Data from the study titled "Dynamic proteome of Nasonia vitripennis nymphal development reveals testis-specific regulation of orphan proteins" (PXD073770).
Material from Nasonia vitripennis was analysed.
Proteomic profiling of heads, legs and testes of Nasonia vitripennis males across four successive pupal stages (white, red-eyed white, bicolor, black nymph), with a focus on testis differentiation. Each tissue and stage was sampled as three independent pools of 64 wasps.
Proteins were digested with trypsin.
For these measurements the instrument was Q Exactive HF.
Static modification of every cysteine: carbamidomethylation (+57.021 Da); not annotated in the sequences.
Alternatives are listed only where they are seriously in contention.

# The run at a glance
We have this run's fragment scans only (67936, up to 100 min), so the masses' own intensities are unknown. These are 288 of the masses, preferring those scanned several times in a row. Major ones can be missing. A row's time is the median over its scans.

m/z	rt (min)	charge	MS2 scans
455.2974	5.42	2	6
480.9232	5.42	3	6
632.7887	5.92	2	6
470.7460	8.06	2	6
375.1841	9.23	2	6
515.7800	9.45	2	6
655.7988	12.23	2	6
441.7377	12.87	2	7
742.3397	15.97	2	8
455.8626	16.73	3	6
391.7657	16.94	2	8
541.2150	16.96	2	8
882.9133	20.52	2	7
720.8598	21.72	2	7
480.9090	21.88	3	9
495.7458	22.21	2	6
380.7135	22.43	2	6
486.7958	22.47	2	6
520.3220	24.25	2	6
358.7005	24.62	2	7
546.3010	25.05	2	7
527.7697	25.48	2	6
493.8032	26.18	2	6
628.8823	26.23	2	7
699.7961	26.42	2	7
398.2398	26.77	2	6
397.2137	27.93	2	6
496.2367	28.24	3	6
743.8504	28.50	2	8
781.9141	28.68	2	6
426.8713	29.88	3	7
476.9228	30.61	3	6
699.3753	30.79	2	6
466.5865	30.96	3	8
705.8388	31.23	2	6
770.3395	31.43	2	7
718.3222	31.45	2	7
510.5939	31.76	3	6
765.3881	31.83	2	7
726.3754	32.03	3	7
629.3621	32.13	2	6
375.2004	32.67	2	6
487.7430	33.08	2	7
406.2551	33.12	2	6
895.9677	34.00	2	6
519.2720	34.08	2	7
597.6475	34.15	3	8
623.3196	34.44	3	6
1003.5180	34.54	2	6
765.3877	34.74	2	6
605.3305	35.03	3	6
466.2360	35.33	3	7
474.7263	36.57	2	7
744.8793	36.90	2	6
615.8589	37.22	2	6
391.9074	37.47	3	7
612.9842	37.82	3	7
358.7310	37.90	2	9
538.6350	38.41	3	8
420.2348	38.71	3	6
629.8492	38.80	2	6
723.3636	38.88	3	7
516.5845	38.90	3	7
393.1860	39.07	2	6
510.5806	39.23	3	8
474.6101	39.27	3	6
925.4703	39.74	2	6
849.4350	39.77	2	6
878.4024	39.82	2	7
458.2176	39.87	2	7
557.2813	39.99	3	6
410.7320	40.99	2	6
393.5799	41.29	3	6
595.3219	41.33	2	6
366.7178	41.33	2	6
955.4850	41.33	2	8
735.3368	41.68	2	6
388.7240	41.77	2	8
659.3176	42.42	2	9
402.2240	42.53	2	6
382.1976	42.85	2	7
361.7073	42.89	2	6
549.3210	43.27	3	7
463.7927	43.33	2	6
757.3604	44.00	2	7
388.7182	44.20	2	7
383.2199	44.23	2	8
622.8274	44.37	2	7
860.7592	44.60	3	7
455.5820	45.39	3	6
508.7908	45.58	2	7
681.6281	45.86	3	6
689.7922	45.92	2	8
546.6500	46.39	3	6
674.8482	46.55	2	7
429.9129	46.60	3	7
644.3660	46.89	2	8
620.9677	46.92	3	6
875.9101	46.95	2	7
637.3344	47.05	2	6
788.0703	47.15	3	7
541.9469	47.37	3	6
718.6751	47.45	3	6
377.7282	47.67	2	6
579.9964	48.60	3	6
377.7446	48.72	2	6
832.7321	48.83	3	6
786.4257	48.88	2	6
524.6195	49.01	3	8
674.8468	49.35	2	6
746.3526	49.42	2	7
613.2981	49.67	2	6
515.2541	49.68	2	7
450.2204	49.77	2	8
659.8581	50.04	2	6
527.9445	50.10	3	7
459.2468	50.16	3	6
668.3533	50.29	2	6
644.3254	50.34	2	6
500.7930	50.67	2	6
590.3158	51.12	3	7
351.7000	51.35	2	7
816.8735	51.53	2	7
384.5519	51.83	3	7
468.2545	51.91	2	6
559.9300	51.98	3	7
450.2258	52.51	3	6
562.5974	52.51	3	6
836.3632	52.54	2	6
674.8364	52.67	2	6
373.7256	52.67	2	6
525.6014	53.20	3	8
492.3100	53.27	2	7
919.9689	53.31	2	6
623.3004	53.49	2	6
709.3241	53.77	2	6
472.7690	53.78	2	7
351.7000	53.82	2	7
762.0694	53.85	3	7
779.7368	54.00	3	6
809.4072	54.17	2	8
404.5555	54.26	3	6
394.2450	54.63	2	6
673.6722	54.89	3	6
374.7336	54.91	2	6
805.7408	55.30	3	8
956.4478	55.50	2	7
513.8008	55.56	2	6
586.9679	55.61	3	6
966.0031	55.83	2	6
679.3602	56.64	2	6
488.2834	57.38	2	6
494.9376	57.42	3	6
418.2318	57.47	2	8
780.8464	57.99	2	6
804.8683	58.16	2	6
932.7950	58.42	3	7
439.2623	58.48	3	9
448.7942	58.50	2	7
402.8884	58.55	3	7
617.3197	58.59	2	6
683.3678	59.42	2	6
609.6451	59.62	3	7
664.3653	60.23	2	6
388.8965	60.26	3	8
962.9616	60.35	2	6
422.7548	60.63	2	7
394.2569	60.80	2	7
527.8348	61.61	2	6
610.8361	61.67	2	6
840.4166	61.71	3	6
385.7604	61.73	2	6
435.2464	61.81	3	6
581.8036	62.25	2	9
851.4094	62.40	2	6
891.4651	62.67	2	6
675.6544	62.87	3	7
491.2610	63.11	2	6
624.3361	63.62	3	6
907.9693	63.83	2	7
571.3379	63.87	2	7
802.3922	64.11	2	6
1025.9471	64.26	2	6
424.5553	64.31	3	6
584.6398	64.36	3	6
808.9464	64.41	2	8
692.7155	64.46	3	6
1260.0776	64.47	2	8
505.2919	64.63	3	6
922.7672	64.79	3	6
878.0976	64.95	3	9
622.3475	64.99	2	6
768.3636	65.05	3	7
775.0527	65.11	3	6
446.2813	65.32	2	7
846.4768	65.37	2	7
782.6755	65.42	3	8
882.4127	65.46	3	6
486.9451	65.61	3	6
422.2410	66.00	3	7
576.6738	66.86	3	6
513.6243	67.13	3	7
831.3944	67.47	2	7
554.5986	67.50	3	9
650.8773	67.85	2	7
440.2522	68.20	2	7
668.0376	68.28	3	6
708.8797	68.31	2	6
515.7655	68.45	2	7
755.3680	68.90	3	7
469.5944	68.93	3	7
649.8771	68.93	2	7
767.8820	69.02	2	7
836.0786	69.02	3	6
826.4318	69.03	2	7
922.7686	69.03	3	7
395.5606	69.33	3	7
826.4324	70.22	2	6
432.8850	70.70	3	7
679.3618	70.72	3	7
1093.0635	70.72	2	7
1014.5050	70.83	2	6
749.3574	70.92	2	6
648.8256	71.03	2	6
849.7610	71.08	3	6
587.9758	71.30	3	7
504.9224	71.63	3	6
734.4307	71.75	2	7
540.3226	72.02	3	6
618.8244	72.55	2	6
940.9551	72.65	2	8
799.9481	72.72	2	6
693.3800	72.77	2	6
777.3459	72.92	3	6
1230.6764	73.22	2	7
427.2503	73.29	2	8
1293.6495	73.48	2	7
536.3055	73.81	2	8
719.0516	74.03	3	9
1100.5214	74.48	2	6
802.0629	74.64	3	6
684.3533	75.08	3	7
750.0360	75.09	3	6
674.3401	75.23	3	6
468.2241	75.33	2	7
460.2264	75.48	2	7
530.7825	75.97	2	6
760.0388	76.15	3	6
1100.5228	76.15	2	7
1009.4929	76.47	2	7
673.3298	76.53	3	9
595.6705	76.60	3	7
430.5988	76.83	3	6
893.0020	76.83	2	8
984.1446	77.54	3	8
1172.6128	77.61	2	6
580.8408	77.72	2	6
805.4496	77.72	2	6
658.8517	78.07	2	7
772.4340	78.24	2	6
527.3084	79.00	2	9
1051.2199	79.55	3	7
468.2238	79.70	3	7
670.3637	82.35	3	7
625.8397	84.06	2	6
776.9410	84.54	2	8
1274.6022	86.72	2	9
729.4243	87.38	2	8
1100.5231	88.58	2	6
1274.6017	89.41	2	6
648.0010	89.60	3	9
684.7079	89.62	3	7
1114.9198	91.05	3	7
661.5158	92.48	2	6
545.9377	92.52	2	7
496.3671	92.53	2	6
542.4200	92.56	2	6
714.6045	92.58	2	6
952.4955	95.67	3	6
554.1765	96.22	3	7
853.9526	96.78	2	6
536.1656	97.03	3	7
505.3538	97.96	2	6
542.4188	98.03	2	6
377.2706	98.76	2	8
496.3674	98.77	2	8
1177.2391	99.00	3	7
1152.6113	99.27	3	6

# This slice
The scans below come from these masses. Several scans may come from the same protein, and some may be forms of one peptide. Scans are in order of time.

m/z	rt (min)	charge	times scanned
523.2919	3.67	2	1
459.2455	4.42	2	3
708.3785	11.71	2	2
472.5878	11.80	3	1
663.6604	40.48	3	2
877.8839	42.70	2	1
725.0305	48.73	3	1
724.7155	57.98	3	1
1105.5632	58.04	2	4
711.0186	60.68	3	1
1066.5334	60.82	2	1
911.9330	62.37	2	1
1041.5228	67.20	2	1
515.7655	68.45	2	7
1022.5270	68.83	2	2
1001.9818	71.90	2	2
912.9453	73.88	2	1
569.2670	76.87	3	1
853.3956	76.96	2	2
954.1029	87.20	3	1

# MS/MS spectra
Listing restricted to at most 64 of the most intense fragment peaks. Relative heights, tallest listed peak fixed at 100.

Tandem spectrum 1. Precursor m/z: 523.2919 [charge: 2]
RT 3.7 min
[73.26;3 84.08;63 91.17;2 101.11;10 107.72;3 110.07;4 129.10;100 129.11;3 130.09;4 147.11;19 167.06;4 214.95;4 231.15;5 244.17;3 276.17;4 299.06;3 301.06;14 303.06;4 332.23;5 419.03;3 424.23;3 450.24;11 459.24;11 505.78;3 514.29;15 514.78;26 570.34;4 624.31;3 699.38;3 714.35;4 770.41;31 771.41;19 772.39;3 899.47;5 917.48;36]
Best hit: KFAETHGKK
How sure: 99%
From: Elongation factor 1-gamma (103316711, A0A7M7H607)
What each peak is: 84.08 is immonium K-NH3, 101.11 is a1, 110.07 is immonium H, 129.10 is y1-H2O, 130.09 is y1-NH3, 147.11 is y1, 276.17 is b2, 332.23 is y3, 424.23 is internal-THGK, 450.24 is b8++, 459.24 is y8++, 514.29 is precursor-H2O++, 514.78 is precursor-NH3++, 570.34 is y5, 699.38 is y6, 714.35 is b6, 770.41 is y7, 899.47 is b8, 917.48 is y8

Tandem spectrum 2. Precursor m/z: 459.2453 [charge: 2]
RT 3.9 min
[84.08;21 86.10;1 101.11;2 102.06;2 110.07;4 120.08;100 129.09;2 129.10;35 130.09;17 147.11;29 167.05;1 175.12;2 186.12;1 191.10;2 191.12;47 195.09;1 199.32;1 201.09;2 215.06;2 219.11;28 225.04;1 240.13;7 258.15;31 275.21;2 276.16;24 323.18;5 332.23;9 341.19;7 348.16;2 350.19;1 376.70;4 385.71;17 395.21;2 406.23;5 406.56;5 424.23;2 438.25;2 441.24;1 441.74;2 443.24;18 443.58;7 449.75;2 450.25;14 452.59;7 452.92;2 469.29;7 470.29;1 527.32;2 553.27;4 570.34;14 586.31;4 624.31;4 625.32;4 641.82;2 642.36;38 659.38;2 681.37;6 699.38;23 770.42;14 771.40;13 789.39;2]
Compared with scan 1, this peptide measures about 128.09 Da lighter. Recurring here: that scan's y1, y3, y5, y6 and y7.
Best hit: FAETHGKK
How sure: 99%
From: Elongation factor 1-gamma (103316711, A0A7M7H607)
What each peak is: 84.08 is immonium K-NH3, 101.11 is immonium K, 102.06 is immonium E, 110.07 is immonium H, 120.08 is immonium F, 129.10 is y1-H2O, 130.09 is y1-NH3, 147.11 is y1, 186.12 is internal-GK, 191.12 is a2, 195.09 is internal-HG, 201.09 is internal-AE, 219.11 is b2, 275.21 is y2, 323.18 is internal-HGK, 332.23 is y3, 341.19 is y6-H2O++, 348.16 is b3, 350.19 is y6++, 376.70 is y7-H2O++, 385.71 is y7++, 424.23 is internal-THGK, 469.29 is y4, 570.34 is y5, 681.37 is y6-H2O, 699.38 is y6, 770.42 is y7

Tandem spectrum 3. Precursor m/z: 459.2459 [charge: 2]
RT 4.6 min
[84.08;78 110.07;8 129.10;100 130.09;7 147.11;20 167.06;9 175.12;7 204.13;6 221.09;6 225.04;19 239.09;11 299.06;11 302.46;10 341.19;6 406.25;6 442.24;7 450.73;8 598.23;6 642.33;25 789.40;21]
Against scan 1, the neutral mass is about 128.09 Da lighter. Recurring here: that scan's y1. Shifted by that mass: that scan's y3 to 204.13 (y2 here), y5 to 442.24 (y4 here), y7 to 642.33 (y6 here), y8 to 789.40 (y7 here).
Best hit: KFAETHGK
How sure: 99%
From: Elongation factor 1-gamma (103316711, A0A7M7H607)
What each peak is: 84.08 is immonium K-NH3, 110.07 is immonium H, 129.10 is y1-H2O, 130.09 is y1-NH3, 147.11 is y1, 204.13 is y2, 341.19 is y3, 442.24 is y4, 450.73 is precursor-NH3++, 642.33 is y6, 789.40 is y7

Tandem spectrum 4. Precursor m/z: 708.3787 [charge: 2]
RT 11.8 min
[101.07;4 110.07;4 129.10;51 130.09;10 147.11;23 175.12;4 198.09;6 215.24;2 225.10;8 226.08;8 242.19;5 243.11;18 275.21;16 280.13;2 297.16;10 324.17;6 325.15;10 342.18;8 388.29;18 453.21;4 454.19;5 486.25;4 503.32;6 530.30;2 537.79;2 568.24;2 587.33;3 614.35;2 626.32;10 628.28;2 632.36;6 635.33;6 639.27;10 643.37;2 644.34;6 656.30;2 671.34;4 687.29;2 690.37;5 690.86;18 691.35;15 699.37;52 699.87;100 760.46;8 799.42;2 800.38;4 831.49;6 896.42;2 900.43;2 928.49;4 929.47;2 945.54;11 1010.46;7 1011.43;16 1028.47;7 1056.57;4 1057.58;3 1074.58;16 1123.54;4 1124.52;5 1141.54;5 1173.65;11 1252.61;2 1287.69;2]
Best hit: QNVENAKEDIKK
How sure: 99%
From: Elongation factor 1-gamma (103316711, A0A7M7H607)
What each peak is: 101.07 is a1, 129.10 is y1-H2O, 130.09 is y1-NH3, 147.11 is y1, 225.10 is b2-H2O, 226.08 is b2-NH3, 242.19 is internal-IK, 243.11 is b2, 275.21 is y2, 324.17 is b3-H2O, 325.15 is b3-NH3, 342.18 is b3, 388.29 is y3, 453.21 is b4-H2O, 454.19 is b4-NH3, 486.25 is internal-KEDI, 503.32 is y4, 537.79 is y9++, 568.24 is b5-NH3, 587.33 is y10++, 614.35 is y5-H2O, 626.32 is b11-H2O++, 632.36 is y5, 635.33 is b11++, 639.27 is b6-NH3, 644.34 is y11++, 656.30 is b6, 699.37 is precursor-H2O++, 699.87 is precursor-NH3++, 760.46 is y6, 831.49 is y7, 896.42 is b8-NH3, 945.54 is y8, 1010.46 is b9-H2O, 1011.43 is b9-NH3, 1028.47 is b9, 1056.57 is y9-H2O, 1074.58 is y9, 1123.54 is b10-H2O, 1124.52 is b10-NH3, 1141.54 is b10, 1173.65 is y10, 1252.61 is b11-NH3, 1287.69 is y11

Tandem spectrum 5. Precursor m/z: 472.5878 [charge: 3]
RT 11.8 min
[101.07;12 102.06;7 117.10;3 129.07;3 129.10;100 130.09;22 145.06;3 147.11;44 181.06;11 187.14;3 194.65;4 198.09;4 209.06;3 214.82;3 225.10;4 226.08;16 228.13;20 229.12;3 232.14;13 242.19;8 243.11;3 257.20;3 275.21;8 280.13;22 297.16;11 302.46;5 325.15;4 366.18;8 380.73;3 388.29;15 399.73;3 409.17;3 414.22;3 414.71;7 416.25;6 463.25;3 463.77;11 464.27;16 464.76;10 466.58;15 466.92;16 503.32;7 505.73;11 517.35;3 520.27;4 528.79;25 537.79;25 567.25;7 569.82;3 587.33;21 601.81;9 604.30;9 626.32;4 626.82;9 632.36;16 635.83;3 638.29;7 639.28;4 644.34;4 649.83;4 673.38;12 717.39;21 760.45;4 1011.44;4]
Same neutral mass as scan 4, in a different charge state and at about the same time. Shared peaks include that scan's y2, y3, y4, y5, y6, y9++, y10++ and y11++.
Best hit: QNVENAKEDIKK
How sure: 99%
From: Elongation factor 1-gamma (103316711, A0A7M7H607)
What each peak is: 101.07 is a1, 102.06 is immonium E, 129.10 is y1-H2O, 130.09 is y1-NH3, 147.11 is y1, 194.65 is y3++, 225.10 is b2-H2O, 226.08 is b2-NH3, 229.12 is internal-VE, 242.19 is internal-IK, 243.11 is b2, 257.20 is y2-H2O, 275.21 is y2, 325.15 is b3-NH3, 380.73 is y6++, 388.29 is y3, 416.25 is y7++, 464.27 is y8-H2O++, 464.76 is y8-NH3++, 466.58 is precursor-H2O+++, 466.92 is precursor-NH3+++, 503.32 is y4, 505.73 is b9-H2O++, 528.79 is y9-H2O++, 537.79 is y9++, 567.25 is b5-H2O, 587.33 is y10++, 626.32 is b11-H2O++, 626.82 is b11-NH3++, 632.36 is y5, 635.83 is y11-NH3++, 638.29 is b6-H2O, 639.28 is b6-NH3, 644.34 is y11++, 760.45 is y6, 1011.44 is b9-NH3

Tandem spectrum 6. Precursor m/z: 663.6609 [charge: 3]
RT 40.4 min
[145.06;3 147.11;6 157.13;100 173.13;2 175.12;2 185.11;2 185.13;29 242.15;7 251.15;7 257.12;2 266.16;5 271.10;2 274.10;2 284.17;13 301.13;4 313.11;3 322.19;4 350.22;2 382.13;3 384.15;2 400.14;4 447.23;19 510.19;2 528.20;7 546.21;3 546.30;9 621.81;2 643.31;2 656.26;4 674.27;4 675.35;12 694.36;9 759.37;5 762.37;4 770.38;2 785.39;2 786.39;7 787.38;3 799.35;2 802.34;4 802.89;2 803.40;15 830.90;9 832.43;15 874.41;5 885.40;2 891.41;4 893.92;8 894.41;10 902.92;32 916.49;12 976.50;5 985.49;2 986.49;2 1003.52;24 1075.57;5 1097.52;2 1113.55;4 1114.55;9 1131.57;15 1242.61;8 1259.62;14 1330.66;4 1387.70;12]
Best hit: AIGSGSEGAQQSLQEVYHK
How sure: 99%
From: Proteasome subunit alpha type (100114609, A0A7M7QGY6)
What each peak is: 145.06 is internal-GS, 147.11 is y1, 157.13 is a2, 185.13 is b2, 242.15 is b3, 257.12 is internal-QQ, 266.16 is y2-H2O, 274.10 is internal-GSE, 284.17 is y2, 301.13 is internal-YH, 447.23 is y3, 546.30 is y4, 621.81 is y10-NH3++, 675.35 is y5, 694.36 is y12++, 785.39 is y6-H2O, 803.40 is y6, 830.90 is y15++, 874.41 is y16++, 893.92 is y17-H2O++, 894.41 is y17-NH3++, 902.92 is y17++, 916.49 is y7, 986.49 is y8-NH3, 1003.52 is y8, 1114.55 is y9-NH3, 1131.57 is y9, 1242.61 is y10-NH3, 1259.62 is y10, 1330.66 is y11, 1387.70 is y12

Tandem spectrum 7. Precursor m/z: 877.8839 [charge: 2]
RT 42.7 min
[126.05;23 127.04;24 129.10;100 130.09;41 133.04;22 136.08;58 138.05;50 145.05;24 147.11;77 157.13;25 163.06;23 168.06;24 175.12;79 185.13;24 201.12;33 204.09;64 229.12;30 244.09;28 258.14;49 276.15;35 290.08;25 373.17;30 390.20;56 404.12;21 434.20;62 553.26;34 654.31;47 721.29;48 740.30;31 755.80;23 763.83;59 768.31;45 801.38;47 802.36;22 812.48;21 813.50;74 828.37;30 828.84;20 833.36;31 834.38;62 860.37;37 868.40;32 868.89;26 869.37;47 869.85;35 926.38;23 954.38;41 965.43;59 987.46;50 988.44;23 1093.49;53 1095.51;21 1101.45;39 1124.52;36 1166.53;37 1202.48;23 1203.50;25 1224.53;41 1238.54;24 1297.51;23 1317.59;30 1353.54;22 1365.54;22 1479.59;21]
Best hit: VECQNHWFTYNEK
How sure: 99%
From: Proteasome subunit alpha type (100114609, A0A7M7QGY6)
What each peak is: 129.10 is y1-H2O, 130.09 is y1-NH3, 133.04 is immonium C(cam), 136.08 is immonium Y, 147.11 is y1, 201.12 is a2, 229.12 is b2, 244.09 is internal-NE, 258.14 is y2-H2O, 276.15 is y2, 290.08 is internal-EC, 373.17 is y3-NH3, 390.20 is y3, 553.26 is y4, 654.31 is y5, 740.30 is b11++, 763.83 is y11++, 768.31 is b6, 801.38 is y6, 868.89 is precursor-H2O++, 869.37 is precursor-NH3++, 926.38 is a7, 954.38 is b7, 987.46 is y7, 1101.45 is b8, 1124.52 is y8, 1202.48 is b9, 1238.54 is y9, 1365.54 is b10, 1479.59 is b11

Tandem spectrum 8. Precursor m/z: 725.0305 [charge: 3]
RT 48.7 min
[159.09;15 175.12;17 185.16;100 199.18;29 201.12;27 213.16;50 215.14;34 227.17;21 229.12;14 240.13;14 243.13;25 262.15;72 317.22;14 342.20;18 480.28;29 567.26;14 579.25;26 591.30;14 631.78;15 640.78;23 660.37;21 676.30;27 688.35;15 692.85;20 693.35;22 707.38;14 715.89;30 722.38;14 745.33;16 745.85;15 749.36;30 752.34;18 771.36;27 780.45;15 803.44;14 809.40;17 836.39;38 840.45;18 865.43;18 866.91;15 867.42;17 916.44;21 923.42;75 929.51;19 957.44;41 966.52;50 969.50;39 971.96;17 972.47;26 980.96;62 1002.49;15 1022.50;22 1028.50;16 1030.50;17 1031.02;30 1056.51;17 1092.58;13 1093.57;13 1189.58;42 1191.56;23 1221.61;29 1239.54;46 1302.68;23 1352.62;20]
Best hit: IVEVDKHIGCVSSGLMADSR
How sure: 99%
From: Proteasome subunit alpha type (100114609, A0A7M7QGY6)
What each peak is: 175.12 is y1, 185.16 is a2, 201.12 is internal-VE-CO, 213.16 is b2, 229.12 is internal-VE, 262.15 is y2, 342.20 is b3, 579.25 is y5, 749.36 is y7, 803.44 is b7-H2O, 809.40 is y15++, 836.39 is y8, 866.91 is y16++, 867.42 is y16++ isotope, 916.44 is y17++, 923.42 is y9, 971.96 is y18-H2O++, 972.47 is y18-H2O++ isotope, 980.96 is y18++, 1022.50 is y10, 1030.50 is y19++, 1239.54 is y12, 1352.62 is y13
Further peaks fit a co-eluting peptide: ERGEALAIEYGIK (2+), giving 317.22 is y3, 480.28 is y4, 840.45 is b8, 969.50 is b9, 1189.58 is b11, 1302.68 is b12

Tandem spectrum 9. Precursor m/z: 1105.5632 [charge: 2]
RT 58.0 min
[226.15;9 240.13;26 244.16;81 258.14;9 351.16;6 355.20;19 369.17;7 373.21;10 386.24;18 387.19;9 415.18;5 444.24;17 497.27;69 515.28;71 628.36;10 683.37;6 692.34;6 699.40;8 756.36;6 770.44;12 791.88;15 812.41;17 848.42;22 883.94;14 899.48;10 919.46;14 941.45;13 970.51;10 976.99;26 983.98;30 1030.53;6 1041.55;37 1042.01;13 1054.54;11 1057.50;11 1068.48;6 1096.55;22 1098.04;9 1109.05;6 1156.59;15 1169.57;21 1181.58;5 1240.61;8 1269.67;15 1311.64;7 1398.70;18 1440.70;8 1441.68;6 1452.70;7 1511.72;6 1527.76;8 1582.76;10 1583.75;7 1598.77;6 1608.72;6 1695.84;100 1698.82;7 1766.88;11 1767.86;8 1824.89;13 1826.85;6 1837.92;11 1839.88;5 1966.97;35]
Best hit: KEKEPAEELDAAEAALAAEPK
How sure: 99%
From: Elongation factor 1-gamma (103316711, A0A7M7H607)
What each peak is: 226.15 is y2-H2O, 240.13 is b2-H2O, 244.16 is y2, 258.14 is b2, 355.20 is y3-H2O, 369.17 is internal-AAEP, 373.21 is y3, 386.24 is b3, 387.19 is internal-EKE, 444.24 is y4, 497.27 is b4-H2O, 515.28 is b4, 628.36 is y6, 683.37 is b6, 699.40 is y7, 756.36 is b14++, 770.44 is y8, 791.88 is b15++, 812.41 is b7, 848.42 is b16++, 883.94 is b17++, 899.48 is y9, 919.46 is b18++, 941.45 is b8, 970.51 is y10, 976.99 is y19++, 983.98 is b19++, 1041.55 is y11, 1054.54 is b9, 1096.55 is precursor-H2O++, 1156.59 is y12, 1169.57 is b10, 1240.61 is b11, 1269.67 is y13, 1311.64 is b12, 1398.70 is y14, 1440.70 is b13, 1511.72 is b14, 1527.76 is y15, 1582.76 is b15, 1695.84 is b16, 1766.88 is b17, 1824.89 is y18, 1837.92 is b18, 1966.97 is b19

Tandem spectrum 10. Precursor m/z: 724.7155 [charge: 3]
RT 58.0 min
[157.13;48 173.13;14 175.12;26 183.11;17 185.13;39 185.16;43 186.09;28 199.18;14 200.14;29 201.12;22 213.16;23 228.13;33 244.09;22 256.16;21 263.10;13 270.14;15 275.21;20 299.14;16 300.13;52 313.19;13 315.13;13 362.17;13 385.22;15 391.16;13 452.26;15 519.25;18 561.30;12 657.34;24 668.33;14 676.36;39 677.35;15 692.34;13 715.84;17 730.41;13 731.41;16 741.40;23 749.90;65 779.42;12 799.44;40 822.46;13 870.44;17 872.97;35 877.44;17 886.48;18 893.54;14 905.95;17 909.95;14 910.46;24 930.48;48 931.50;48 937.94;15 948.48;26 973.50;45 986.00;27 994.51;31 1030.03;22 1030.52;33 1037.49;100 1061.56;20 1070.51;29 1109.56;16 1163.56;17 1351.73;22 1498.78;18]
Best hit: LAQDFVFGETNKSEAFLKK
How sure: 99%
From: Elongation factor 1-gamma (103316711, A0A7M7H607)
What each peak is: 157.13 is a2, 185.13 is b2, 275.21 is y2, 313.19 is b3, 315.13 is internal-AQD, 362.17 is internal-DFV, 391.16 is internal-QDF, 676.36 is y12++, 749.90 is y13++, 799.44 is y14++, 822.46 is y7, 872.97 is y15++, 930.48 is y16++, 986.00 is y17-NH3++, 994.51 is y17++, 1030.03 is y18++, 1351.73 is y12, 1498.78 is y13
Further peaks fit a co-eluting peptide: ISSVLAM(+15.99)GGNLIEK (2+), giving 201.12 is b2, 730.41 is y7, 877.44 is y8, 948.48 is y9, 1061.56 is y10

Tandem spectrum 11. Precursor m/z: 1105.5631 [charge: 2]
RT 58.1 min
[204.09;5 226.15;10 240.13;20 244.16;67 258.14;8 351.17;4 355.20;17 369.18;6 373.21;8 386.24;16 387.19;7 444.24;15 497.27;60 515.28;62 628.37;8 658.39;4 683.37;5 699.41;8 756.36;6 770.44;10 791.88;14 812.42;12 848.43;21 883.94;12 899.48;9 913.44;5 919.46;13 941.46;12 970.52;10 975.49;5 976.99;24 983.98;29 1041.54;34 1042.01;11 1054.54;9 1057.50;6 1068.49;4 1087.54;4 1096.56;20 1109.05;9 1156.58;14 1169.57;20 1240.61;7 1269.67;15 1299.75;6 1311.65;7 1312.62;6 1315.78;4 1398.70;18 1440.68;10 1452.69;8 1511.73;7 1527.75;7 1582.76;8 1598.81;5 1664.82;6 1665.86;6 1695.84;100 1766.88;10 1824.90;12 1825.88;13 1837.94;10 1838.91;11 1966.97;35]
Same precursor as scan 9 and at about the same time. Recurring here: scan 9's y9, y10, y12, y13, y14, y15, y18 and y19++.
Best hit: KEKEPAEELDAAEAALAAEPK
How sure: 99%
From: Elongation factor 1-gamma (103316711, A0A7M7H607)
What each peak is: 226.15 is y2-H2O, 240.13 is b2-H2O, 244.16 is y2, 258.14 is b2, 355.20 is y3-H2O, 369.18 is internal-AAEP, 373.21 is y3, 386.24 is b3, 387.19 is internal-EKE, 444.24 is y4, 497.27 is b4-H2O, 515.28 is b4, 628.37 is y6, 683.37 is b6, 699.41 is y7, 756.36 is b14++, 770.44 is y8, 791.88 is b15++, 812.42 is b7, 848.43 is b16++, 883.94 is b17++, 899.48 is y9, 919.46 is b18++, 941.46 is b8, 970.52 is y10, 976.99 is y19++, 983.98 is b19++, 1054.54 is b9, 1096.56 is precursor-H2O++, 1156.58 is y12, 1169.57 is b10, 1240.61 is b11, 1269.67 is y13, 1311.65 is b12, 1398.70 is y14, 1440.68 is b13, 1511.73 is b14, 1527.75 is y15, 1582.76 is b15, 1695.84 is b16, 1766.88 is b17, 1824.90 is y18, 1966.97 is b19

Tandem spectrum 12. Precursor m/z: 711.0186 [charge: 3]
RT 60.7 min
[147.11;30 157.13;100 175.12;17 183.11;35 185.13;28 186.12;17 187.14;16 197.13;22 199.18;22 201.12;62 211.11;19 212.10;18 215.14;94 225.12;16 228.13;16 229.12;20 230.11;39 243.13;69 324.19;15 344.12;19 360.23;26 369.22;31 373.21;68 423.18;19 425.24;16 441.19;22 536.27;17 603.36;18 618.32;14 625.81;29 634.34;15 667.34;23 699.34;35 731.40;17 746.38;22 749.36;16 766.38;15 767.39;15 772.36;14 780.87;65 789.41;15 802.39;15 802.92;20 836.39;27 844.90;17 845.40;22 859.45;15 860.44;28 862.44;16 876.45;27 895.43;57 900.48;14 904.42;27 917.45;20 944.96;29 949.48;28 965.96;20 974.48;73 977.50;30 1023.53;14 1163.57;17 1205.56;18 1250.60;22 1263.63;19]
Best hit: ELVTQYFSWTGTDKDGRK
How sure: 99%
From: Elongation factor 1-gamma (103316711, A0A7M7H607)
What each peak is: 147.11 is y1, 215.14 is a2, 225.12 is b2-H2O, 243.13 is b2, 324.19 is b3-H2O, 360.23 is y3, 425.24 is b4-H2O, 603.36 is y5, 625.81 is y11++, 699.34 is y12++, 772.36 is y13-NH3++, 780.87 is y13++, 836.39 is y14-NH3++, 844.90 is y14++, 845.40 is y14++ isotope, 876.45 is y8, 895.43 is y15++, 944.96 is y16++, 977.50 is y9, 1163.57 is y10, 1250.60 is y11

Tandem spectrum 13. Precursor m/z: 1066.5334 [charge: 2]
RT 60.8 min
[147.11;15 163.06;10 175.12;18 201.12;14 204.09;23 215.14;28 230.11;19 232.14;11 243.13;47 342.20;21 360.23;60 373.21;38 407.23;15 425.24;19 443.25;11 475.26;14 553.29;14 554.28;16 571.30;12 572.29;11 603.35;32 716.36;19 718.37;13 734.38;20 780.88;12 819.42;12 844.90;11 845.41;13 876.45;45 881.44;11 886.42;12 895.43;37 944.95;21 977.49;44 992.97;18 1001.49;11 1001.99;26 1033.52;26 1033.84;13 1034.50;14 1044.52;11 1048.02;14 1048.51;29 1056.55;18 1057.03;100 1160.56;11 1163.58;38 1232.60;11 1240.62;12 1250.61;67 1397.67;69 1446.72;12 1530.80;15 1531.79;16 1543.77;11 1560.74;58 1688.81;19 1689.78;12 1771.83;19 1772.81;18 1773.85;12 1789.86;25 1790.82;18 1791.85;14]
Best hit: ELVTQYFSWTGTDKDGRK via the M+1 peak
How sure: 99%
From: Elongation factor 1-gamma (103316711, A0A7M7H607)
What each peak is: 147.11 is y1, 201.12 is internal-VT, 215.14 is a2, 230.11 is internal-TQ, 243.13 is b2, 342.20 is b3, 360.23 is y3, 425.24 is b4-H2O, 443.25 is b4, 475.26 is y4, 553.29 is b5-H2O, 554.28 is b5-NH3, 571.30 is b5, 603.35 is y5, 716.36 is b6-H2O, 734.38 is b6, 780.88 is y13++, 819.42 is y7, 844.90 is y14++, 876.45 is y8, 881.44 is b7, 886.42 is b15++, 895.43 is y15++, 944.95 is y16++, 977.49 is y9, 992.97 is b17++, 1001.49 is y17++, 1001.99 is y17++ isotope, 1057.03 is precursor-H2O++, 1163.58 is y10, 1232.60 is y11-H2O, 1250.61 is y11, 1397.67 is y12, 1560.74 is y13, 1688.81 is y14, 1771.83 is b15, 1772.81 is y15-NH3, 1789.86 is y15

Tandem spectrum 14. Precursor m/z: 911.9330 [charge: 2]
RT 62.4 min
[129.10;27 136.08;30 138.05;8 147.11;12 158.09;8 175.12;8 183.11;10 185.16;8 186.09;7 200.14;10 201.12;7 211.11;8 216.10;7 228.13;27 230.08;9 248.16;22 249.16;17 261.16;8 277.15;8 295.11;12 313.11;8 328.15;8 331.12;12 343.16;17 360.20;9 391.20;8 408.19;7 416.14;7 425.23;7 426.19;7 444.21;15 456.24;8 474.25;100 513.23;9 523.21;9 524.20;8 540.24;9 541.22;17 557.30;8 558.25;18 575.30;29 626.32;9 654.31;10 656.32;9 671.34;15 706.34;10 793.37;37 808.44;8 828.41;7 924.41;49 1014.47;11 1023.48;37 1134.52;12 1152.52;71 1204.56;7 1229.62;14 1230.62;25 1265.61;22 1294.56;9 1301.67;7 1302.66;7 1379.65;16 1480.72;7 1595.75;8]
Best hit: LNDTNIEVMSMTPETK
How sure: 99%
From: Proteasome subunit alpha type (100114609, A0A7M7QGY6)
What each peak is: 129.10 is y1-H2O, 147.11 is y1, 200.14 is a2, 211.11 is b2-NH3, 216.10 is internal-TN, 228.13 is b2, 230.08 is internal-ND, 248.16 is y2, 313.11 is internal-NDT-H2O, 328.15 is internal-TPE, 331.12 is internal-NDT, 343.16 is b3, 426.19 is b4-H2O, 444.21 is b4, 456.24 is y4-H2O, 474.25 is y4, 540.24 is b5-H2O, 541.22 is b5-NH3, 557.30 is y5-H2O, 558.25 is b5, 575.30 is y5, 654.31 is b6-NH3, 671.34 is b6, 706.34 is y6, 793.37 is y7, 924.41 is y8, 1023.48 is y9, 1134.52 is y10-H2O, 1152.52 is y10, 1265.61 is y11, 1379.65 is y12

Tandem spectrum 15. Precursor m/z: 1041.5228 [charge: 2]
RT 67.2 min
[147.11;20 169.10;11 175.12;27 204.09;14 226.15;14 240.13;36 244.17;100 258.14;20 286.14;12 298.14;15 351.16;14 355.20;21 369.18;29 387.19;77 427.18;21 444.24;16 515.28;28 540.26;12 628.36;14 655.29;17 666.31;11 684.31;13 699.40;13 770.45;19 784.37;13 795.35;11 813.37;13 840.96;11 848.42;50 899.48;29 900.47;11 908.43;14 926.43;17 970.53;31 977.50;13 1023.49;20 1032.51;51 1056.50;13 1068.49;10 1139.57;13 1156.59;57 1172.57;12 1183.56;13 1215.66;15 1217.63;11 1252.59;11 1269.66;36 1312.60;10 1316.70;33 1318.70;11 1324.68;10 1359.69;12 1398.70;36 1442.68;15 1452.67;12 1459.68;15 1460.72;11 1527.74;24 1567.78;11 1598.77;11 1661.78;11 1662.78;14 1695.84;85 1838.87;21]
Relative to scan 11, the neutral mass is about 128.08 Da lighter. Shared peaks include that scan's y7, y8, y9, y10, y12, y13, y14 and y15. Shifted by that mass, divided by the ion's charge: that scan's b8 to 813.37 (b7 here), b12 to 1183.56 (b11 here), b13 to 1312.60 (b12 here), b16++ to 784.37 (b15++ here), b19 to 1838.87 (b18 here).
Best hit: EKEPAEELDAAEAALAAEPK
How sure: 90%
From: Elongation factor 1-gamma (103316711, A0A7M7H607)
What each peak is: 147.11 is y1, 169.10 is internal-PA, 226.15 is y2-H2O, 240.13 is b2-H2O, 244.17 is y2, 258.14 is b2, 298.14 is internal-EPA, 355.20 is y3-H2O, 369.18 is b3-H2O, 387.19 is b3, 427.18 is internal-EPAE, 444.24 is y4, 515.28 is y5, 540.26 is internal-PAEEL, 628.36 is y6, 655.29 is internal-PAEELD, 666.31 is b6-H2O, 684.31 is b6, 699.40 is y7, 770.45 is y8, 784.37 is b15++, 795.35 is b7-H2O, 813.37 is b7, 848.42 is y17++, 899.48 is y9, 908.43 is b8-H2O, 926.43 is b8, 970.53 is y10, 1032.51 is precursor-H2O++, 1139.57 is y12-NH3, 1156.59 is y12, 1183.56 is b11, 1269.66 is y13, 1312.60 is b12, 1398.70 is y14, 1527.74 is y15, 1598.77 is y16, 1695.84 is y17, 1838.87 is b18

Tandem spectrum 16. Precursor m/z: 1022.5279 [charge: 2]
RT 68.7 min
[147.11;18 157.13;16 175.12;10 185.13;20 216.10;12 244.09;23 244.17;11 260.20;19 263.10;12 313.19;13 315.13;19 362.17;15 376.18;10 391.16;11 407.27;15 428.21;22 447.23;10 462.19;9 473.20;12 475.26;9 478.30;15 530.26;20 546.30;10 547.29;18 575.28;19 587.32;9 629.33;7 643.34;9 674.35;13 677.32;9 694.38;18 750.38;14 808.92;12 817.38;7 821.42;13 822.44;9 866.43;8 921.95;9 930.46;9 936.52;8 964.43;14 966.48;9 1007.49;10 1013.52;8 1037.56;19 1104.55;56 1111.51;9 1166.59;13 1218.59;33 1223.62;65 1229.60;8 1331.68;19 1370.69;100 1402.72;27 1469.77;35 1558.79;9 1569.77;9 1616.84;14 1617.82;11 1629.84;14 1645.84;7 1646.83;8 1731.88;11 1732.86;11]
Compared with scan 10, this peptide measures about 128.08 Da lighter. Recurring here: scan 10's b2 and b3. Shifted by that mass, divided by the ion's charge: scan 10's y7 to 694.38 (y6 here), y12 to 1223.62 (y11 here), y13 to 1370.69 (y12 here), y15++ to 808.92 (y14++ here), y16++ to 866.43 (y15++ here).
Best hit: LAQDFVFGETNKSEAFLK
How sure: 99%
From: Elongation factor 1-gamma (103316711, A0A7M7H607)
What each peak is: 147.11 is y1, 157.13 is a2, 185.13 is b2, 216.10 is internal-TN, 244.09 is internal-QD, 260.20 is y2, 263.10 is internal-DF, 313.19 is b3, 315.13 is internal-AQD, 362.17 is internal-DFV, 391.16 is internal-QDF, 407.27 is y3, 428.21 is b4, 462.19 is internal-AQDF, 478.30 is y4, 547.29 is a5, 575.28 is b5, 674.35 is b6, 694.38 is y6, 808.92 is y14++, 821.42 is b7, 866.43 is y15++, 921.95 is y16-NH3++, 930.46 is y16++, 936.52 is y8, 1007.49 is b9, 1013.52 is precursor-H2O++, 1037.56 is y9, 1166.59 is y10, 1223.62 is y11, 1370.69 is y12, 1469.77 is y13, 1616.84 is y14

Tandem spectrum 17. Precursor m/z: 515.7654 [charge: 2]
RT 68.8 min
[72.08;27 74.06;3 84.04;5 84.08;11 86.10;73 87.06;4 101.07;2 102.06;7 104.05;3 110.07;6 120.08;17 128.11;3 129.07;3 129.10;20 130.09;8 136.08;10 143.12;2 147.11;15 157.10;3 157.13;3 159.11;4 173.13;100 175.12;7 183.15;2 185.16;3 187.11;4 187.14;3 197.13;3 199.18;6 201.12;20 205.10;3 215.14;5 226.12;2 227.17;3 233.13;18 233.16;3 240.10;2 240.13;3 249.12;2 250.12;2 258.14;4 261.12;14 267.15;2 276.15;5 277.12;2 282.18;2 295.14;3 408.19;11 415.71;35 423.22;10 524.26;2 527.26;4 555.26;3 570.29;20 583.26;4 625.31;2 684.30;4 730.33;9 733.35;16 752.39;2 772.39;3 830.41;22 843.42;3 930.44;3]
Best hit: SIPYFFEK
How sure: 99%
From: Elongation factor 1-gamma (103316711, A0A7M7H607)
What each peak is: 84.04 is immonium E-H2O, 84.08 is immonium K-NH3, 86.10 is immonium L/I, 102.06 is immonium E, 120.08 is immonium F, 129.10 is y1-H2O, 130.09 is y1-NH3, 136.08 is immonium Y, 147.11 is y1, 173.13 is a2, 201.12 is b2, 233.13 is internal-PY-CO, 249.12 is internal-FE-CO, 258.14 is y2-H2O, 261.12 is internal-PY, 267.15 is internal-FF-CO, 276.15 is y2, 277.12 is internal-FE, 295.14 is internal-FF, 408.19 is internal-PYF, 415.71 is y6++, 423.22 is y3, 555.26 is internal-PYFF, 570.29 is y4, 684.30 is internal-PYFFE, 733.35 is y5, 830.41 is y6

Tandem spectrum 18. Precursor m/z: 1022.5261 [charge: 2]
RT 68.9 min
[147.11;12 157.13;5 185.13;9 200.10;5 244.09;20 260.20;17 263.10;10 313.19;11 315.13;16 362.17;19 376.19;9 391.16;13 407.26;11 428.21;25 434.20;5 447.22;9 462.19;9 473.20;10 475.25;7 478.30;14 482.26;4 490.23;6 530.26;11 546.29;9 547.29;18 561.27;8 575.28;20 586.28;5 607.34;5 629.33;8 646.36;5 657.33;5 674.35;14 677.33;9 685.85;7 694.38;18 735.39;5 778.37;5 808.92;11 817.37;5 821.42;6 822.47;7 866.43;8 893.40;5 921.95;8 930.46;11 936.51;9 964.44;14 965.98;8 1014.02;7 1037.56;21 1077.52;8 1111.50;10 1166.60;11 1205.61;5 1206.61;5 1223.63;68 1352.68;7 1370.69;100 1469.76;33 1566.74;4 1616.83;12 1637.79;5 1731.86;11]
The same precursor as scan 16 and at about the same time. The peaks in common include that scan's y10, y11, y12, y13, y14, y14++, y15++ and y16++.
Best hit: LAQDFVFGETNKSEAFLK
How sure: 99%
From: Elongation factor 1-gamma (103316711, A0A7M7H607)
What each peak is: 147.11 is y1, 157.13 is a2, 185.13 is b2, 200.10 is internal-AQ, 244.09 is internal-QD, 260.20 is y2, 263.10 is internal-DF, 313.19 is b3, 315.13 is internal-AQD, 362.17 is internal-DFV, 391.16 is internal-QDF, 407.26 is y3, 428.21 is b4, 478.30 is y4, 490.23 is internal-QDFV, 547.29 is a5, 575.28 is b5, 607.34 is y5, 646.36 is a6, 657.33 is b6-NH3, 674.35 is b6, 685.85 is y12++, 694.38 is y6, 735.39 is y13++, 808.92 is y14++, 821.42 is b7, 822.47 is y7, 866.43 is y15++, 921.95 is y16-NH3++, 930.46 is y16++, 936.51 is y8, 965.98 is y17++, 1037.56 is y9, 1166.60 is y10, 1205.61 is y11-H2O, 1206.61 is y11-NH3, 1223.63 is y11, 1352.68 is y12-H2O, 1370.69 is y12, 1469.76 is y13, 1566.74 is b14, 1616.83 is y14, 1637.79 is b15, 1731.86 is y15

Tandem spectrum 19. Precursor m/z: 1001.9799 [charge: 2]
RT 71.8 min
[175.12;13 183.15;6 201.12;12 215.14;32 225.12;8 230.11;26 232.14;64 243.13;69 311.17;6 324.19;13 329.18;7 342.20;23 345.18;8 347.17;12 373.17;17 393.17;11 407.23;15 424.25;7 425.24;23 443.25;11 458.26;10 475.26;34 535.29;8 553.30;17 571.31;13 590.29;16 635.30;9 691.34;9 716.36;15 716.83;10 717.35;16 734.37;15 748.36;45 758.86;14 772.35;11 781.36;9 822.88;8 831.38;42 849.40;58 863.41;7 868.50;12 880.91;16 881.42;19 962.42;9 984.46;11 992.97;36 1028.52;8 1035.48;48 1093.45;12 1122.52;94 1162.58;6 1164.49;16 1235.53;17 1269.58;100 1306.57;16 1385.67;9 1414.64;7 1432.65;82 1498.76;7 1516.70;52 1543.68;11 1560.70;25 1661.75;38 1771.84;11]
Compared with scan 12, this peptide measures about 128.09 Da lighter. Shared peaks include that scan's b2. Shifted by that mass: that scan's y3 to 232.14 (y2 here), y5 to 475.26 (y4 here), y8 to 748.36 (y7 here), y9 to 849.40 (y8 here), y10 to 1035.48 (y9 here).
Best hit: ELVTQYFSWTGTDKDGR
How sure: 99%
From: Elongation factor 1-gamma (103316711, A0A7M7H607)
What each peak is: 175.12 is y1, 201.12 is internal-VT, 215.14 is a2, 225.12 is b2-H2O, 230.11 is internal-TQ, 232.14 is y2, 243.13 is b2, 311.17 is internal-VTQ-H2O, 324.19 is b3-H2O, 329.18 is internal-VTQ, 342.20 is b3, 345.18 is internal-TDK, 347.17 is y3, 393.17 is internal-TQY, 425.24 is b4-H2O, 443.25 is b4, 475.26 is y4, 553.30 is b5-H2O, 571.31 is b5, 590.29 is y5, 635.30 is y11++, 691.34 is y6, 716.36 is b6-H2O, 716.83 is y12++, 717.35 is b6-NH3, 734.37 is b6, 748.36 is y7, 772.35 is y13-NH3++, 831.38 is y14++, 849.40 is y8, 880.91 is y15++, 881.42 is y15++ isotope, 992.97 is precursor-H2O++, 1035.48 is y9, 1122.52 is y10, 1269.58 is y11, 1414.64 is y12-H2O, 1432.65 is y12, 1543.68 is y13-NH3, 1560.70 is y13, 1661.75 is y14

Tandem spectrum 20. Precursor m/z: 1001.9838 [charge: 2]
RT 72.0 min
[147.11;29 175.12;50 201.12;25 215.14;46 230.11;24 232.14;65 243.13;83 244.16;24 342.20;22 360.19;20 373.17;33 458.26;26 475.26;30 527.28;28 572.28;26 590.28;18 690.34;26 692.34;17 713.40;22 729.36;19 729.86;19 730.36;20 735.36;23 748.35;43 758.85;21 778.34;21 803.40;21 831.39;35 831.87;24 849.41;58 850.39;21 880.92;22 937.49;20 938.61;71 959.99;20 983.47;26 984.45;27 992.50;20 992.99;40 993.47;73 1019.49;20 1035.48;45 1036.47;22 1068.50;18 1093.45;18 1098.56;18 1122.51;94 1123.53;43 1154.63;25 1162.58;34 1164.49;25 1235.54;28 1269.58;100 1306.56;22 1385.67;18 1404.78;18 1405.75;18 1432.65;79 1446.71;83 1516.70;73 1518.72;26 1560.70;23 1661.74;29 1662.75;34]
The same precursor as scan 19 and at about the same time. Shared peaks include that scan's y9, y10, y11, y12, y13, y14, y14++ and y15++.
Best hit: ELVTQYFSWTGTDKDGR
How sure: 99%
From: Elongation factor 1-gamma (103316711, A0A7M7H607)
What each peak is: 175.12 is y1, 201.12 is internal-VT, 215.14 is a2, 230.11 is internal-TQ, 232.14 is y2, 243.13 is b2, 342.20 is b3, 475.26 is y4, 572.28 is y5-H2O, 590.28 is y5, 730.36 is y7-H2O, 748.35 is y7, 831.39 is y14++, 849.41 is y8, 880.92 is y15++, 992.99 is precursor-H2O++, 993.47 is precursor-NH3++, 1035.48 is y9, 1122.51 is y10, 1269.58 is y11, 1432.65 is y12, 1560.70 is y13, 1661.74 is y14, 1662.75 is y14 isotope

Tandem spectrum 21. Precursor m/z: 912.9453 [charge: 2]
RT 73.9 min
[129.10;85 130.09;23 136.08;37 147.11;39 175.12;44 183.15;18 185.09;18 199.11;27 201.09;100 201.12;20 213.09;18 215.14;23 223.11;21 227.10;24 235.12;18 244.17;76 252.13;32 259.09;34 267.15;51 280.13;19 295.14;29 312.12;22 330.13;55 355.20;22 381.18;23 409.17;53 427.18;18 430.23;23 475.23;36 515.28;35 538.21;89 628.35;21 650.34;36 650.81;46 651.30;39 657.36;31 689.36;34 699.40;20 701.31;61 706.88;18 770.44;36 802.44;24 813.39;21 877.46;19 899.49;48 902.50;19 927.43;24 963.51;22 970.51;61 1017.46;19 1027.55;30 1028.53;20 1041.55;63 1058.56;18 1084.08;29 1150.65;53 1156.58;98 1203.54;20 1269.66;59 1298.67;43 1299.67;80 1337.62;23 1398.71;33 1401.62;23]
Relative to scan 15, the neutral mass is about 257.15 Da lighter. Shared peaks include scan 15's y5, y7, y8, y9, y10, y12, y13 and y14.
Best hit: EPAEELDAAEAALAAEPK
How sure: 99%
From: Elongation factor 1-gamma (103316711, A0A7M7H607)
What each peak is: 129.10 is y1-H2O, 130.09 is y1-NH3, 147.11 is y1, 199.11 is a2, 227.10 is b2, 244.17 is y2, 280.13 is b3-H2O, 312.12 is internal-AEE-H2O, 330.13 is internal-AEE, 355.20 is y3-H2O, 409.17 is b4-H2O, 427.18 is b4, 515.28 is y5, 538.21 is b5-H2O, 651.30 is b6-H2O, 699.40 is y7, 770.44 is y8, 899.49 is y9, 970.51 is y10, 1041.55 is y11, 1156.58 is y12, 1269.66 is y13, 1398.71 is y14

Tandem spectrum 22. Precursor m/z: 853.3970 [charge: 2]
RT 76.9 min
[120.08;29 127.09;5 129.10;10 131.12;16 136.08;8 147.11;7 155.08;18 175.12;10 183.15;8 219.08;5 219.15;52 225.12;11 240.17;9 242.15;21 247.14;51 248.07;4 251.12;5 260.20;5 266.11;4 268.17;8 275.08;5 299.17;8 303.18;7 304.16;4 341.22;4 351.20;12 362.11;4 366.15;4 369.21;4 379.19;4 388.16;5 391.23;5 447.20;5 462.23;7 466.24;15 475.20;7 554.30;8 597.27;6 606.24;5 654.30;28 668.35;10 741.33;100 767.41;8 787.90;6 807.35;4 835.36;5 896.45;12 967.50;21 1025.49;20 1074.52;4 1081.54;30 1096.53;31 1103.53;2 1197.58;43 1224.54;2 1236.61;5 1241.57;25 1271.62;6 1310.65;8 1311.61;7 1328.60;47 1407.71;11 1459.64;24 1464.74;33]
Best hit: VFMSCNLISGMYQR
How sure: 99%
From: Elongation factor 1-gamma (103316711, A0A7M7H607)
What each peak is: 120.08 is immonium F, 136.08 is immonium Y, 175.12 is y1, 219.08 is internal-MS, 219.15 is a2, 247.14 is b2, 248.07 is internal-SC, 275.08 is internal-CN, 303.18 is y2, 341.22 is internal-NLI, 362.11 is internal-SCN, 366.15 is internal-FMS, 388.16 is internal-CNL, 447.20 is b4-H2O, 466.24 is y3, 475.20 is internal-SCNL, 597.27 is y4, 654.30 is y5, 741.33 is y6, 967.50 is y8, 1081.54 is y9, 1224.54 is y10-NH3, 1241.57 is y10, 1328.60 is y11, 1459.64 is y12
Further peaks fit a co-eluting peptide: LQGPITAEEVNYMLK (2+), giving 147.11 is y1, 242.15 is b2, 260.20 is y2, 299.17 is b3, 391.23 is y3, 554.30 is y4, 668.35 is y5, 767.41 is y6, 896.45 is y7, 1025.49 is y8, 1096.53 is y9, 1197.58 is y10, 1407.71 is y12, 1464.74 is y13

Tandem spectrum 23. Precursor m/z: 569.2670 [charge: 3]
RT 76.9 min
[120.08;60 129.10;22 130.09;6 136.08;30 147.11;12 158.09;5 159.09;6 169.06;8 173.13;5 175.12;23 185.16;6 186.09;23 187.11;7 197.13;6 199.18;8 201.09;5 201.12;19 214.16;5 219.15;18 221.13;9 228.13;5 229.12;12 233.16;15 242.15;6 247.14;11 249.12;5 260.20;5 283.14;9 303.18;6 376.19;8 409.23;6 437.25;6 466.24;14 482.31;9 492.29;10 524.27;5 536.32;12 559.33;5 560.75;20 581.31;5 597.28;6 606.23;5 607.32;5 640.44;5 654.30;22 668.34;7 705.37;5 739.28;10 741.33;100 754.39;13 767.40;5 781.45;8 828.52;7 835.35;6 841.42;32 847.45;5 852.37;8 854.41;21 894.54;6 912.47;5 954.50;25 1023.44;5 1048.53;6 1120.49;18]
The same neutral mass as scan 22, at another charge and at about the same time. Recurring here: scan 22's b2, y1, y2, y3, y4, y5 and y6.
Best hit: VFMSCNLISGMYQR
How sure: 99%
From: Elongation factor 1-gamma (103316711, A0A7M7H607)
What each peak is: 120.08 is immonium F, 136.08 is immonium Y, 158.09 is y1-NH3, 173.13 is internal-IS-CO, 175.12 is y1, 201.12 is internal-IS, 219.15 is a2, 228.13 is internal-NL, 247.14 is b2, 303.18 is y2, 466.24 is y3, 597.28 is y4, 654.30 is y5, 739.28 is b6, 741.33 is y6, 835.35 is b7-NH3, 852.37 is b7, 854.41 is y7

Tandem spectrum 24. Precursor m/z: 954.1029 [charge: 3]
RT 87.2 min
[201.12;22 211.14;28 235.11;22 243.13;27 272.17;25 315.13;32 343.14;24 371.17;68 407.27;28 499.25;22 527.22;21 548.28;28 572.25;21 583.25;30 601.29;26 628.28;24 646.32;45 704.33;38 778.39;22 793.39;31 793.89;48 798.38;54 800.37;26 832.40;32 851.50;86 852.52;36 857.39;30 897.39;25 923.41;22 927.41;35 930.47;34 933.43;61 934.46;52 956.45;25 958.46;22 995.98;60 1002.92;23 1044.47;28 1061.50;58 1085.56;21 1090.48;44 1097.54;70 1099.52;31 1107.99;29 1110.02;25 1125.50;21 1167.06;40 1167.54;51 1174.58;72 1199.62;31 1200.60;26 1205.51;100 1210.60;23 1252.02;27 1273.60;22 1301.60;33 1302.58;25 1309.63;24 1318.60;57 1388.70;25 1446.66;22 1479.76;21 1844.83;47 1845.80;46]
Best hit: GQELAFPLCPDWQIDYESYNWTK
How sure: 99%
From: Elongation factor 1-gamma (103316711, A0A7M7H607)
What each peak is: 315.13 is b3, 371.17 is internal-PLC, 499.25 is b5, 527.22 is internal-PDWQ, 548.28 is y4, 583.25 is internal-PLCPD, 646.32 is b6, 798.38 is y6, 927.41 is y7, 1002.92 is y15++, 1090.48 is y8, 1107.99 is y17++, 1205.51 is y9, 1273.60 is y20++, 1318.60 is y10, 1446.66 is y11, 1844.83 is y14

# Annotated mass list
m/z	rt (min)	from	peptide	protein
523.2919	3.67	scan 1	KFAETHGKK	Elongation factor 1-gamma (A0A7M7H607)
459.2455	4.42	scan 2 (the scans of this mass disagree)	FAETHGKK	Elongation factor 1-gamma (A0A7M7H607)
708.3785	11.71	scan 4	QNVENAKEDIKK	Elongation factor 1-gamma (A0A7M7H607)
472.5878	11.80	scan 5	QNVENAKEDIKK	Elongation factor 1-gamma (A0A7M7H607)
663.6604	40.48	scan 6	AIGSGSEGAQQSLQEVYHK	Proteasome subunit alpha type (A0A7M7QGY6)
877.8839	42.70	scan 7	VECQNHWFTYNEK	Proteasome subunit alpha type (A0A7M7QGY6)
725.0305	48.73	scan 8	IVEVDKHIGCVSSGLMADSR	Proteasome subunit alpha type (A0A7M7QGY6)
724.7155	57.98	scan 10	LAQDFVFGETNKSEAFLKK	Elongation factor 1-gamma (A0A7M7H607)
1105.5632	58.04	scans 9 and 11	KEKEPAEELDAAEAALAAEPK	Elongation factor 1-gamma (A0A7M7H607)
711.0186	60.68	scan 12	ELVTQYFSWTGTDKDGRK	Elongation factor 1-gamma (A0A7M7H607)
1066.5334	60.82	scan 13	ELVTQYFSWTGTDKDGRK via the M+1 peak	Elongation factor 1-gamma (A0A7M7H607)
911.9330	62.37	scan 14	LNDTNIEVMSMTPETK	Proteasome subunit alpha type (A0A7M7QGY6)
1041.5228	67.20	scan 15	EKEPAEELDAAEAALAAEPK	Elongation factor 1-gamma (A0A7M7H607)
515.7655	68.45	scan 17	SIPYFFEK	Elongation factor 1-gamma (A0A7M7H607)
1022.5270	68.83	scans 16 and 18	LAQDFVFGETNKSEAFLK	Elongation factor 1-gamma (A0A7M7H607)
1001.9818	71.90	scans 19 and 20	ELVTQYFSWTGTDKDGR	Elongation factor 1-gamma (A0A7M7H607)
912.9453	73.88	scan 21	EPAEELDAAEAALAAEPK	Elongation factor 1-gamma (A0A7M7H607)
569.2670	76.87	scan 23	VFMSCNLISGMYQR	Elongation factor 1-gamma (A0A7M7H607)
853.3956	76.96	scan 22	VFMSCNLISGMYQR	Elongation factor 1-gamma (A0A7M7H607)
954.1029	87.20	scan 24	GQELAFPLCPDWQIDYESYNWTK	Elongation factor 1-gamma (A0A7M7H607)

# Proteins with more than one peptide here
- Scans 1, 2, 3, 4, 5, 9, 10, 11, 12, 13, 15, 16, 17, 18, 19, 20, 21, 22, 23 and 24: 14 peptides of Elongation factor 1-gamma (103316711, A0A7M7H607). These scans cover residues 31-49, 123-134, 217-225, 245-265, 295-302, 324-337, 368-390 and 400-417 of its 425 residues.
- Scans 6, 7, 8 and 14: 4 peptides of Proteasome subunit alpha type (100114609, A0A7M7QGY6). These scans cover residues 67-86, 94-106, 169-187 and 210-225 of its 242 residues.